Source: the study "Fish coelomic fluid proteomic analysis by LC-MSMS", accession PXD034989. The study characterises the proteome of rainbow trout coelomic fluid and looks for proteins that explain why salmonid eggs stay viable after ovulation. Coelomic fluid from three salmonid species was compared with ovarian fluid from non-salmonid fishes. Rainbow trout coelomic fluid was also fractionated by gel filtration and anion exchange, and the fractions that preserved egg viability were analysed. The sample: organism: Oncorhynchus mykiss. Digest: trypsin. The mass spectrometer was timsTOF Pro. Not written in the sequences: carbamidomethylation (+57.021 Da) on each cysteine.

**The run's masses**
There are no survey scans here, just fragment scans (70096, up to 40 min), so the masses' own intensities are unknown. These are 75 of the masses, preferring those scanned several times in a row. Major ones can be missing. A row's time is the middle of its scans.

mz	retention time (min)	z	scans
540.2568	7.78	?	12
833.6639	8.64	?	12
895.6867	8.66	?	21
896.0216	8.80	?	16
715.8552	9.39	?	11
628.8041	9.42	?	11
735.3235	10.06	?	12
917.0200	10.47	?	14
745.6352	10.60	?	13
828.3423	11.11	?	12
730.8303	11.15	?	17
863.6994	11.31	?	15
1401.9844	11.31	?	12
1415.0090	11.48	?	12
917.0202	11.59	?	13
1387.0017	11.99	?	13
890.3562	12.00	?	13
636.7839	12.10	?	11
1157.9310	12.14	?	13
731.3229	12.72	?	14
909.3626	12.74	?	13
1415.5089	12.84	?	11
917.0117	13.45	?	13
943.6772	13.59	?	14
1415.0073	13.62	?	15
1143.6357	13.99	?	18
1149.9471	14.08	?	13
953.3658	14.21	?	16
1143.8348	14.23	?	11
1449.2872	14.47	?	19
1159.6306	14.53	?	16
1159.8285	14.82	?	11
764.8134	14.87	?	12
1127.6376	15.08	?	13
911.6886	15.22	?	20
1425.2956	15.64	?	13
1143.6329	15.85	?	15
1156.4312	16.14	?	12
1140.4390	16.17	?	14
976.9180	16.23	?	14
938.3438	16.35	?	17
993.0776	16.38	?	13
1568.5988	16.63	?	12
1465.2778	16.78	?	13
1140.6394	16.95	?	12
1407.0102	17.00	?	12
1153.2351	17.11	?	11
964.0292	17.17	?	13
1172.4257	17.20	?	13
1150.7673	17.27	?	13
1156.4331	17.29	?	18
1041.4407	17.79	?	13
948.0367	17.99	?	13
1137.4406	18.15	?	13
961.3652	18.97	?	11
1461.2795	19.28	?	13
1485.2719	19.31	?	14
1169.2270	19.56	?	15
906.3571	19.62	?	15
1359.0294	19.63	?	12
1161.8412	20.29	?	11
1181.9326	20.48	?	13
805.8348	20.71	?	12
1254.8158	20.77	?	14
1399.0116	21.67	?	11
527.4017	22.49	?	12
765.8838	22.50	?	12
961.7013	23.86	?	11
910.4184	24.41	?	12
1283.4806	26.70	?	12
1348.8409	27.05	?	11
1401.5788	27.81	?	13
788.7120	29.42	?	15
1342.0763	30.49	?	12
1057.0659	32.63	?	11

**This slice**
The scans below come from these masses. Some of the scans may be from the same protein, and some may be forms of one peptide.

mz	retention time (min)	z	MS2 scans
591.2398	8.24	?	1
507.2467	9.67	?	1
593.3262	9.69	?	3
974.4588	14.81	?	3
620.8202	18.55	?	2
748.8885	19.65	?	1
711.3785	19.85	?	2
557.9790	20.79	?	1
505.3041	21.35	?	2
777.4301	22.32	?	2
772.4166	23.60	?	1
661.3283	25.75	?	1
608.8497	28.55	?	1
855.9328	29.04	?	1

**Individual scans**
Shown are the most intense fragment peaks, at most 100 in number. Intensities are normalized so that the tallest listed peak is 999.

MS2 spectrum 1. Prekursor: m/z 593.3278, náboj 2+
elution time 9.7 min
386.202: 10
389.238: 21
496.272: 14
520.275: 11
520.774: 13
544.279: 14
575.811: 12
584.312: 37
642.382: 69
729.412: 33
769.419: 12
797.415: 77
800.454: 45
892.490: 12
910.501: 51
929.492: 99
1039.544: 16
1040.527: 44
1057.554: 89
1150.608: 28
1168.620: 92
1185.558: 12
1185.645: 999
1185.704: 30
Call: KQEASPGVLEK
Assignment confidence: 0.99
Protein: Ig-like domain-containing protein (A0A674DFT1, Salmo trutta)
Ions assigned: 386.202 (b3); 389.238 (y3); 520.275 (b10++); 520.774 (y10-NH3++); 544.279 (b5); 642.382 (y6); 729.412 (y7); 769.419 (a8); 797.415 (b8); 800.454 (y8); 892.490 (b9-H2O); 910.501 (b9); 929.492 (y9); 1039.544 (b10); 1040.527 (y10-NH3); 1057.554 (y10); 1185.645 (precursor)

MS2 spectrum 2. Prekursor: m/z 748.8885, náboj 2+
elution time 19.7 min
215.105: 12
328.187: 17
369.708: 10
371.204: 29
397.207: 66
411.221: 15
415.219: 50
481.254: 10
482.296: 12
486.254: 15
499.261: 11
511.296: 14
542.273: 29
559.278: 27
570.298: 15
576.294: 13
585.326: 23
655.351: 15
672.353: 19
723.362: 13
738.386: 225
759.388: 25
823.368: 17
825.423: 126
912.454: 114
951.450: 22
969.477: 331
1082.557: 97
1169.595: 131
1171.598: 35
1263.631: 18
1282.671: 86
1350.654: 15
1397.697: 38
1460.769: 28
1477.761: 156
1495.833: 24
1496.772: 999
Call: VDLSLGSSPAAQHSK
Assignment confidence: 0.99
Protein: Complement C3 (c3-3, A0A8C7QRV3, Oncorhynchus mykiss)
Ions assigned: 215.105 (b2); 328.187 (b3); 371.204 (y3); 397.207 (b4-H2O); 415.219 (b4); 481.254 (y4-H2O); 499.261 (y4); 570.298 (y5); 576.294 (y12-H2O++); 585.326 (b6); 672.353 (b7); 738.386 (y7); 759.388 (b8); 825.423 (y8); 912.454 (y9); 951.450 (y10-H2O); 969.477 (y10); 1082.557 (y11); 1169.595 (y12); 1263.631 (b13); 1282.671 (y13); 1350.654 (b14); 1397.697 (y14); 1496.772 (precursor)

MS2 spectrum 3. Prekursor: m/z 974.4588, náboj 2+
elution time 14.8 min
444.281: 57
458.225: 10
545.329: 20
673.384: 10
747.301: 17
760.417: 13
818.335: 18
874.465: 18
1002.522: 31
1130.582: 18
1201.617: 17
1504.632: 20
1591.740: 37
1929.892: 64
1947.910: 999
Call: AGEVTCEAQQNSQTPVTK
Assignment confidence: 0.99
Protein: Ig-like domain-containing protein (A0A674DFT1, Salmo trutta)
Ions assigned: 444.281 (y4); 458.225 (b5); 545.329 (y5); 673.384 (y6); 747.301 (b7); 760.417 (y7); 818.335 (b8); 874.465 (y8); 1002.522 (y9); 1130.582 (y10); 1201.617 (y11); 1504.632 (b14); 1591.740 (y14); 1947.910 (precursor)

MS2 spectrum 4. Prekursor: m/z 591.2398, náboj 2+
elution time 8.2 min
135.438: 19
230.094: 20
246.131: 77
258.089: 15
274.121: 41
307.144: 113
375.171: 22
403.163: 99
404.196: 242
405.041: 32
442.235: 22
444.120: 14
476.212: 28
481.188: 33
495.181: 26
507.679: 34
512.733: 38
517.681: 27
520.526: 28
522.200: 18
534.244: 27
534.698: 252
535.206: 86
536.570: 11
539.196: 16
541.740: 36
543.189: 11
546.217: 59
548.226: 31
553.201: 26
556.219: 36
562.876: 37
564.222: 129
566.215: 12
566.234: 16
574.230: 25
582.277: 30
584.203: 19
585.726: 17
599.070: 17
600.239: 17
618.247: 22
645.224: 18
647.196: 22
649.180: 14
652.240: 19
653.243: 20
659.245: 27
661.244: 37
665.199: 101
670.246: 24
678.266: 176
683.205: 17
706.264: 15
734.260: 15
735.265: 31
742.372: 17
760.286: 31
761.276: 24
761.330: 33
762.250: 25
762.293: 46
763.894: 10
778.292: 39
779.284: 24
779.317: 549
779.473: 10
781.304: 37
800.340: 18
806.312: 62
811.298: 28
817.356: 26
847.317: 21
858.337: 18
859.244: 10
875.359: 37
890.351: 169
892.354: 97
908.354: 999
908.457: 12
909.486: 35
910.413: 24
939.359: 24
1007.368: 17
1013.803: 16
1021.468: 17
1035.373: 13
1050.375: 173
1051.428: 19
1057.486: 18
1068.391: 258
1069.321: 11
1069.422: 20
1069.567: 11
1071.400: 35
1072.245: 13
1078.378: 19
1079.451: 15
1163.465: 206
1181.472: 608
Call: LCETNCPCK
Assignment confidence: 0.99
Protein: alpha-N-acetylgalactosaminide alpha-2,6-sialyltransferase (LOC110488217, A0A8C7VIS4, Oncorhynchus mykiss)
Ions assigned: 230.094 (int CP-CO); 246.131 (a2); 258.089 (int CP); 274.121 (b2); 307.144 (y2); 375.171 (a3); 403.163 (b3); 404.196 (y3); 534.698 (y8++); 546.217 (y4-H2O); 564.222 (y4); 600.239 (b5-H2O); 618.247 (b5); 661.244 (y5-NH3); 678.266 (y5); 760.286 (b6-H2O); 762.293 (y6-NH3); 778.292 (b6); 779.317 (y6); 890.351 (y7-H2O); 908.354 (y7); 1007.368 (a8); 1035.373 (b8); 1050.375 (y8-H2O); 1068.391 (y8); 1181.472 (precursor)

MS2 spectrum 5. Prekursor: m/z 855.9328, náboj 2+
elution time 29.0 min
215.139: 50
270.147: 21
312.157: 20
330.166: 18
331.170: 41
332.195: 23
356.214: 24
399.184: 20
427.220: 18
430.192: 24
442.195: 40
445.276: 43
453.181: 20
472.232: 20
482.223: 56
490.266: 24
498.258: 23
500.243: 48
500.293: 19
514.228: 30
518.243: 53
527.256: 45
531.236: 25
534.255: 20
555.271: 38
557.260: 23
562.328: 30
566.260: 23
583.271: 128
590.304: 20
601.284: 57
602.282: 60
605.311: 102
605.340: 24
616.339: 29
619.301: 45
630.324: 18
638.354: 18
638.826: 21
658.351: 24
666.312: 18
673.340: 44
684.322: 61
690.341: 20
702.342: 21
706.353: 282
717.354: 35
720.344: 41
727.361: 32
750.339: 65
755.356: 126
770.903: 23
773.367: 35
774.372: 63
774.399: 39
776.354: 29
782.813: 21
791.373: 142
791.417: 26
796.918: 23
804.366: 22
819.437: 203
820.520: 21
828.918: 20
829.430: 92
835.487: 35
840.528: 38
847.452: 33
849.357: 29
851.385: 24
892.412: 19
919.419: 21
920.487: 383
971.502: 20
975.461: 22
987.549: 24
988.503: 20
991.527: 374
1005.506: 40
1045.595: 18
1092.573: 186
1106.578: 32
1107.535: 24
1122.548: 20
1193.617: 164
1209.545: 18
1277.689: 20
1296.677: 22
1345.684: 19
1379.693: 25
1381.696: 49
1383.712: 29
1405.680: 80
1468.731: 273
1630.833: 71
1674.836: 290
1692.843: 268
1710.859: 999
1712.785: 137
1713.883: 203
Call: ELSSTTTATLTCLANK
Assignment confidence: 0.99
Protein: Ig-like domain-containing protein (A0A674DFT1, Salmo trutta)
Ions assigned: 215.139 (a2); 312.157 (b3-H2O); 330.166 (b3); 332.195 (y3); 399.184 (b4-H2O); 445.276 (y4); 500.243 (b5-H2O); 518.243 (b5); 601.284 (b6-H2O); 605.311 (y5); 619.301 (b6); 638.826 (y12-H2O++); 702.342 (b7-H2O); 706.353 (y6); 720.344 (b7); 773.367 (b8-H2O); 791.373 (b8); 791.417 (y15++); 819.437 (y7); 892.412 (b9); 920.487 (y8); 991.527 (y9); 1005.506 (b10); 1092.573 (y10); 1106.578 (b11); 1193.617 (y11); 1379.693 (b13); 1381.696 (y13); 1468.731 (y14); 1710.859 (precursor)

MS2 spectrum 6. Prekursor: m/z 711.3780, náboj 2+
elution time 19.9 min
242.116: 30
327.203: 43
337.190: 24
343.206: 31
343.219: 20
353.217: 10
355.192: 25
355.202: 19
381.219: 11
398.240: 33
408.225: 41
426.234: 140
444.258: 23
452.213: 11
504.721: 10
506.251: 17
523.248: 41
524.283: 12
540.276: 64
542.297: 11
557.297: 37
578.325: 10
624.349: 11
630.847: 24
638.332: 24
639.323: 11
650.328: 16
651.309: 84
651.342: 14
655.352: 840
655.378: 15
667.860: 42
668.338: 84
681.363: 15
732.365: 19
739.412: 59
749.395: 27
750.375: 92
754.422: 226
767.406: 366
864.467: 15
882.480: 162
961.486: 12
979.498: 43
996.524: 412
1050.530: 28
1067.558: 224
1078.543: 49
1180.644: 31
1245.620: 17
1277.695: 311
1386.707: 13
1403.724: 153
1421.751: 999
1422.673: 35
Call: SGPLANQVPNTPAR
Assignment confidence: 0.99
Protein: Complement C3 (c3-3, A0A8C7QRV3, Oncorhynchus mykiss)
Ions assigned: 242.116 (b3); 327.203 (a4); 337.190 (b4-H2O); 343.206 (y3); 355.202 (b4); 398.240 (a5); 408.225 (b5-H2O); 426.234 (b5); 444.258 (y4); 523.248 (b6-NH3); 524.283 (int PLANQ); 540.276 (b6); 630.847 (y12-NH3++); 638.332 (y6-NH3); 650.328 (b7-H2O); 651.309 (b7-NH3); 655.352 (y6); 667.860 (y13++); 668.338 (b7); 739.412 (a8); 749.395 (b8-H2O); 750.375 (b8-NH3); 754.422 (y7); 767.406 (b8); 864.467 (b9); 882.480 (y8); 961.486 (b10-NH3); 979.498 (y9-NH3); 996.524 (y9); 1050.530 (y10-NH3); 1067.558 (y10); 1180.644 (y11); 1277.695 (y12); 1421.751 (precursor)

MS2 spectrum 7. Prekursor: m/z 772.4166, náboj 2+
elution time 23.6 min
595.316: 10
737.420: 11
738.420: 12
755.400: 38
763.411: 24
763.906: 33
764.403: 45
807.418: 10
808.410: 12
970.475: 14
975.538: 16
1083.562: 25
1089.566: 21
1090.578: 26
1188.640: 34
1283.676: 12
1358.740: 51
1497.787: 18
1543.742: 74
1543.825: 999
Call: GQGLVNTHYLTVNK
Assignment confidence: 0.99
Protein: Complement C3 (c3-3, A0A8C7QRV3, Oncorhynchus mykiss)
Ions assigned: 737.420 (y6); 763.411 (precursor-H2O++); 763.906 (precursor-NH3++); 764.403 (precursor-NH3++ M+1); 807.418 (b8); 970.475 (b9); 975.538 (y8); 1083.562 (b10); 1089.566 (y9); 1090.578 (y9 M+1); 1188.640 (y10); 1283.676 (b12); 1358.740 (y12); 1543.825 (precursor)

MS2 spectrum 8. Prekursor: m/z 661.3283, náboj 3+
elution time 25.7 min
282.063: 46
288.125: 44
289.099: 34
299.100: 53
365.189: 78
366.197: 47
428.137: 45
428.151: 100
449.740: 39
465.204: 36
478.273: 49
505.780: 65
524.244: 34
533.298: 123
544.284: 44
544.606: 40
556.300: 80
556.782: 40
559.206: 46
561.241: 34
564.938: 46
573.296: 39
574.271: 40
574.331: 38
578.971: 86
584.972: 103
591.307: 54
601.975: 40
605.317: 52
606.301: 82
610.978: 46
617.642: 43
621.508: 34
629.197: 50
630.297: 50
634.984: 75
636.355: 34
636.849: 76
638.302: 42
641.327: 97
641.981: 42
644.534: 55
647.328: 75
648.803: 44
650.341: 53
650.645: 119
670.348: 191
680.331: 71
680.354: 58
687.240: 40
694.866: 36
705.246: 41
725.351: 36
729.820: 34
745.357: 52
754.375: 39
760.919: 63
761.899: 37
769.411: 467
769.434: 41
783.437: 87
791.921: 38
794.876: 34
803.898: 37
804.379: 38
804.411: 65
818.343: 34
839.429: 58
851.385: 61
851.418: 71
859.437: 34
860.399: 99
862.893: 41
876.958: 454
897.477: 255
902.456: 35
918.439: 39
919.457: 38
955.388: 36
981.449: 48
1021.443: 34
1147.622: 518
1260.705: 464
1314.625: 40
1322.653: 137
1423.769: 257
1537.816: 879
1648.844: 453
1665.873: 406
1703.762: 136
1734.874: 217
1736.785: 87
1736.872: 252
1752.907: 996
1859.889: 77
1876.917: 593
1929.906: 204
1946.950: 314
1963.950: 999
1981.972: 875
Call: DNSQNYIHINIHSAEVK
Assignment confidence: 0.99
Protein: Complement C3 (c3-3, A0A8C7QRV3, Oncorhynchus mykiss)
Ions assigned: 299.100 (b3-H2O); 428.137 (b4-NH3); 505.780 (y9++); 533.298 (y5); 559.206 (b5); 584.972 (y15+++); 670.348 (y6); 705.246 (b6-NH3); 725.351 (b12++); 769.411 (y13++); 783.437 (y7); 804.379 (b14++); 818.343 (b7-NH3); 860.399 (b15-NH3++); 876.958 (y15++); 897.477 (y8); 918.439 (b16++); 955.388 (b8-NH3); 1147.622 (y10); 1260.705 (y11); 1423.769 (y12); 1537.816 (y13); 1648.844 (y14-NH3); 1665.873 (y14); 1734.874 (y15-H2O); 1736.785 (b15); 1752.907 (y15); 1981.972 (precursor)

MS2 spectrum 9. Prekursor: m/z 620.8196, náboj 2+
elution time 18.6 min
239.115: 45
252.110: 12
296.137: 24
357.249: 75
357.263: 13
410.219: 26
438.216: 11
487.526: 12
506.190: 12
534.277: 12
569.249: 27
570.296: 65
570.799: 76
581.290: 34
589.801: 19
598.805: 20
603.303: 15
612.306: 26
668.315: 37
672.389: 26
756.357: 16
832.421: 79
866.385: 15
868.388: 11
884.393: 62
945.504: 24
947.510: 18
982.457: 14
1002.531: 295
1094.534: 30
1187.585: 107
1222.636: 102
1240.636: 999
Call: THGICVSEPLK
Assignment confidence: 0.99
Protein: Complement C3 (c3-3, A0A8C7QRV3, Oncorhynchus mykiss)
Ions assigned: 239.115 (b2); 296.137 (b3); 357.249 (y3); 569.249 (b5); 570.296 (y10++); 570.799 (y10++ M+1); 612.306 (precursor-NH3++); 668.315 (b6); 672.389 (y6); 832.421 (y7); 866.385 (b8-H2O); 884.393 (b8); 945.504 (y8); 1002.531 (y9); 1094.534 (b10); 1240.636 (precursor)

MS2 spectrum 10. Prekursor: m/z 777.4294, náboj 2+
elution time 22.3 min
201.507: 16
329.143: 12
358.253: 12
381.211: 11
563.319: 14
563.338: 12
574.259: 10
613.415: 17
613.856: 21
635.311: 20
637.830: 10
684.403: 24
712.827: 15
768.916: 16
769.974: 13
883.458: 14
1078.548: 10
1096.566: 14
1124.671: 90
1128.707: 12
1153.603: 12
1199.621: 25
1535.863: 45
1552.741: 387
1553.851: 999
Call: DAAATPIKDAAATPIK
Assignment confidence: 0.90
Protein: Keratinocyte-associated transmembrane protein 2 (LOC110537732, A0A8C7R1J5, Oncorhynchus mykiss) (or a close relative)
Ions assigned: 329.143 (b4); 684.403 (y14++); 768.916 (precursor-NH3++); 883.458 (b9); 1078.548 (b12-H2O); 1096.566 (b12); 1124.671 (y11); 1553.851 (precursor)

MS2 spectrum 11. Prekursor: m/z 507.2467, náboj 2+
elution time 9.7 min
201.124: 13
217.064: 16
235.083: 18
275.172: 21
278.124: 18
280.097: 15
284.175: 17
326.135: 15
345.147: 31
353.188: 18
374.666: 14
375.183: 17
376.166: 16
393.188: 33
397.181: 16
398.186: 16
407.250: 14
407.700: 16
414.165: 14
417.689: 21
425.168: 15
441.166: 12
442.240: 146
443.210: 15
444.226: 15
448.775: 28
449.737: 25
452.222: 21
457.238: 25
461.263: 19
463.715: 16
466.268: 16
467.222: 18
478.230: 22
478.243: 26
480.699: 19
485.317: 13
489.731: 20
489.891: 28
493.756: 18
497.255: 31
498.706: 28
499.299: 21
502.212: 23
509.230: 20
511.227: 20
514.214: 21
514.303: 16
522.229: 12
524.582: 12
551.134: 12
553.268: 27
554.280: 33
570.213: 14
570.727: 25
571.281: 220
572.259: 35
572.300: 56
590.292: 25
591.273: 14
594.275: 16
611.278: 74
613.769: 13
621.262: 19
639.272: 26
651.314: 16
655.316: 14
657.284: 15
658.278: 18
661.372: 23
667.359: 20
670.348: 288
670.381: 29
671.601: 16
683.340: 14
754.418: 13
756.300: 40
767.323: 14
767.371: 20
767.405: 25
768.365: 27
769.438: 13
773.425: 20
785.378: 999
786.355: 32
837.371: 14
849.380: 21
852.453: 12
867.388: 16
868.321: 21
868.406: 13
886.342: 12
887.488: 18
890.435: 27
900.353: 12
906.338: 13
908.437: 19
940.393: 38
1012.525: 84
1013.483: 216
Call: DIDVEASHK
Assignment confidence: 0.99
Protein: Complement C3 (c3-3, A0A8C7QRV3, Oncorhynchus mykiss)
Ions assigned: 201.124 (a2); 284.175 (y2); 326.135 (b3-H2O); 353.188 (y3-H2O); 393.188 (y7++); 442.240 (y4); 443.210 (b4); 449.737 (y8++); 553.268 (y5-H2O); 571.281 (y5); 572.259 (b5); 670.348 (y6); 767.371 (y7-H2O); 768.365 (y7-NH3); 785.378 (y7); 849.380 (b8-H2O); 867.388 (b8); 1013.483 (precursor)

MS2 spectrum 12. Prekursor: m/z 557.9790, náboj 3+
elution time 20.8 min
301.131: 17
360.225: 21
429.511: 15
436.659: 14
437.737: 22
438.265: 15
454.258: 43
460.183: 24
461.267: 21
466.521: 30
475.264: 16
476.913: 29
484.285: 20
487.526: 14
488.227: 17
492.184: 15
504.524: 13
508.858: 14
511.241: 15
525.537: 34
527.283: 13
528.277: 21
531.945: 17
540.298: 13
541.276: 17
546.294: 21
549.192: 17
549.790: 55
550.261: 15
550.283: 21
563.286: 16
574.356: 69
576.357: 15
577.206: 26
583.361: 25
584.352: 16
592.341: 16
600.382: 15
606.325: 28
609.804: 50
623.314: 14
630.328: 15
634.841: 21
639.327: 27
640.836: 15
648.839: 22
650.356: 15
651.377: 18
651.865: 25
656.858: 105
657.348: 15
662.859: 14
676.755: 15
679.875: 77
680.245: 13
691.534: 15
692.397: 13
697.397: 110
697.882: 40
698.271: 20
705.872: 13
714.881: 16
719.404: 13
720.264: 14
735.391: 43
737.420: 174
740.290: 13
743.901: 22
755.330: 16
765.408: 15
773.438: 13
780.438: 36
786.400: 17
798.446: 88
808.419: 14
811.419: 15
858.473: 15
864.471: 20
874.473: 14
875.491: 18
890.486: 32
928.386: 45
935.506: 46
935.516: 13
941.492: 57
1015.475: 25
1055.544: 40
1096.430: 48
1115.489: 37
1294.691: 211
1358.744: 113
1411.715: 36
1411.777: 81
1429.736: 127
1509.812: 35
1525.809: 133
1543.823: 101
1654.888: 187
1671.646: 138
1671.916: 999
Compared with scan 7, this peptide measures about 128.10 Da heavier. Recurring here: that scan's y6 and y12. Shifted by that mass: scan 7's b8 to 935.506 (b9 here), b12 to 1411.777 (b13 here).
Call: KGQGLVNTHYLTVNK
Assignment confidence: 0.99
Protein: Complement C3 (c3-3, A0A8C7QRV3, Oncorhynchus mykiss)
Ions assigned: 360.225 (y3); 437.737 (y7++); 461.267 (y4); 484.285 (b5); 541.276 (b10-NH3++); 549.790 (b10++); 574.356 (y5); 583.361 (b6); 606.325 (b11++); 651.377 (y11++); 656.858 (b12++); 679.875 (y12++); 697.397 (b7); 697.882 (b13-NH3++); 719.404 (y6-H2O); 735.391 (y13-NH3++); 737.420 (y6); 743.901 (y13++); 780.438 (b8-H2O); 798.446 (b8); 874.473 (y7); 935.506 (b9); 1294.691 (b12-H2O); 1358.744 (y12); 1411.777 (b13); 1525.809 (b14); 1543.823 (y14); 1671.916 (precursor)

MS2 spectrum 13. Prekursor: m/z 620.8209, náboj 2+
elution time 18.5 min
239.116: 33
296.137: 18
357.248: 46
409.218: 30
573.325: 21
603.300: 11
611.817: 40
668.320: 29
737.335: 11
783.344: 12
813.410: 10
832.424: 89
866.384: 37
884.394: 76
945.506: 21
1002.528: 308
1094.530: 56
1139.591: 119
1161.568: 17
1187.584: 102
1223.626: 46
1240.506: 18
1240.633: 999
The same precursor as scan 9 and at about the same time. Recurring here: that scan's b3, b6, b8, b10, y3, y7, y8 and y9.
Call: THGICVSEPLK
Assignment confidence: 0.99
Protein: Complement C3 (c3-3, A0A8C7QRV3, Oncorhynchus mykiss)
Ions assigned: 239.116 (b2); 296.137 (b3); 357.248 (y3); 409.218 (b4); 573.325 (y5); 611.817 (precursor-H2O++); 668.320 (b6); 737.335 (b7-H2O); 832.424 (y7); 866.384 (b8-H2O); 884.394 (b8); 945.506 (y8); 1002.528 (y9); 1094.530 (b10); 1139.591 (y10); 1240.633 (precursor)

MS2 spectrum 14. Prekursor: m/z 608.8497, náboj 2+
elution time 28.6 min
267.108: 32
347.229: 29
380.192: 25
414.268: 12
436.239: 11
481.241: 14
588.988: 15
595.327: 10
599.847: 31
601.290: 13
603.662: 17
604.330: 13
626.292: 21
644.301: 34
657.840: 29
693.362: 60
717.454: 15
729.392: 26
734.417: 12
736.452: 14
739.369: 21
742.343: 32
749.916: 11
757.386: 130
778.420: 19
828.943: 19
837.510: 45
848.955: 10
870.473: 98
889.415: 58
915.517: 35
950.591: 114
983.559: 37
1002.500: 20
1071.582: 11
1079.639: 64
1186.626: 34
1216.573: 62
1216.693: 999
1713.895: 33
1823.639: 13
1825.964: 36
Call: HEITYLILSK
Assignment confidence: 0.99
Protein: Complement C3 (c3-3, A0A8C7QRV3, Oncorhynchus mykiss)
Ions assigned: 267.108 (b2); 347.229 (y3); 380.192 (b3); 481.241 (b4); 599.847 (precursor-H2O++); 626.292 (b5-H2O); 644.301 (b5); 729.392 (a6); 736.452 (y6); 739.369 (b6-H2O); 757.386 (b6); 837.510 (y7); 870.473 (b7); 950.591 (y8); 983.559 (b8); 1079.639 (y9); 1216.693 (precursor)

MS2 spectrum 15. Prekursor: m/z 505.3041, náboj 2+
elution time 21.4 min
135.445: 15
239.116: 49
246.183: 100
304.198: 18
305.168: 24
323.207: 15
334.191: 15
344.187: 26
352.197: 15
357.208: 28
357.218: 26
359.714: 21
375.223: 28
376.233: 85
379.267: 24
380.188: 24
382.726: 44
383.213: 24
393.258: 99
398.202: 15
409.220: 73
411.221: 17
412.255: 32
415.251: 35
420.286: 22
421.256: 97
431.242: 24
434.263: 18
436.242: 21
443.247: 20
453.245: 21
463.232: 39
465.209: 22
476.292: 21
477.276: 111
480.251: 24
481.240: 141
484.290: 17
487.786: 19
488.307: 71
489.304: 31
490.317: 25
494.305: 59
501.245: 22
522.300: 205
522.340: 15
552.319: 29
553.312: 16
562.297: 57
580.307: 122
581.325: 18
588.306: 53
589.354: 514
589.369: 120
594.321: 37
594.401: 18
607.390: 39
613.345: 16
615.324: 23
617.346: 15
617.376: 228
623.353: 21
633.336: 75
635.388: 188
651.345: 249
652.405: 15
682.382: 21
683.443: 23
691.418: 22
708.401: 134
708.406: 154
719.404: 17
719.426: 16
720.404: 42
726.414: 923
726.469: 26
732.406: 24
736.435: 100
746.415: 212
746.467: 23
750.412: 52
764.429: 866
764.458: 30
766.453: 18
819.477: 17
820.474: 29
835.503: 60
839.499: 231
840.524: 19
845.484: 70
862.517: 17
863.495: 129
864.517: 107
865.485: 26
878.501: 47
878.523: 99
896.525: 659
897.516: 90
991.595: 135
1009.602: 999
Call: LGLHTIEVK
Assignment confidence: 0.99
Protein: Complement C3 (c3-3, A0A8C7QRV3, Oncorhynchus mykiss)
Ions assigned: 239.116 (int HT); 246.183 (y2); 352.197 (int LHT); 357.218 (y3-H2O); 375.223 (y3); 393.258 (a4); 409.220 (int GLHT); 421.256 (b4); 443.247 (int TIEV); 481.240 (int HTIE); 488.307 (y4); 494.305 (a5); 522.300 (b5); 589.354 (y5); 607.390 (a6); 617.376 (b6-H2O); 635.388 (b6); 708.406 (y6-H2O); 726.414 (y6); 736.435 (a7); 746.415 (b7-H2O); 764.429 (b7); 835.503 (a8); 839.499 (y7); 845.484 (b8-H2O); 863.495 (b8); 878.501 (y8-H2O); 896.525 (y8); 1009.602 (precursor)

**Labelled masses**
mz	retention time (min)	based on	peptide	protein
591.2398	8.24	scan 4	LCETNCPCK	alpha-N-acetylgalactosaminide alpha-2,6-sialyltransferase (A0A8C7VIS4)
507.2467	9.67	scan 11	DIDVEASHK	c3-3
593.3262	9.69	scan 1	KQEASPGVLEK	Ig-like domain-containing protein (A0A674DFT1)
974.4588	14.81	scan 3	AGEVTCEAQQNSQTPVTK	Ig-like domain-containing protein (A0A674DFT1)
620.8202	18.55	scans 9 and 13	THGICVSEPLK	c3-3
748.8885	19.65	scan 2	VDLSLGSSPAAQHSK	c3-3
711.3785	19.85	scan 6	SGPLANQVPNTPAR	c3-3
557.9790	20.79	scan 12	KGQGLVNTHYLTVNK	c3-3
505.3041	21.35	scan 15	LGLHTIEVK	c3-3
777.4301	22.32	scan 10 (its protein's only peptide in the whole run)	DAAATPIKDAAATPIK	Keratinocyte-associated transmembrane protein 2 (A0A8C7R1J5) (or a close relative) (rests on one peptide)
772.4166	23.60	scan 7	GQGLVNTHYLTVNK	c3-3
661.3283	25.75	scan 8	DNSQNYIHINIHSAEVK	c3-3
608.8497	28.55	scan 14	HEITYLILSK	c3-3
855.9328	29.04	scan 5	ELSSTTTATLTCLANK	Ig-like domain-containing protein (A0A674DFT1)

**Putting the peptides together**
- Scans 1, 3 and 5: 3 peptides of Ig-like domain-containing protein (A0A674DFT1, Salmo trutta). These scans cover residues 89-104, 122-132 and 152-169 of its 178 residues.
- Scans 2, 6, 7, 8, 9, 11, 12, 13, 14 and 15: 9 peptides of Complement C3 (c3-3, A0A8C7QRV3, Oncorhynchus mykiss). These scans cover residues 383-391, 448-464, 471-495, 508-522, 806-816, 898-906 and 955-968 of its 1653 residues.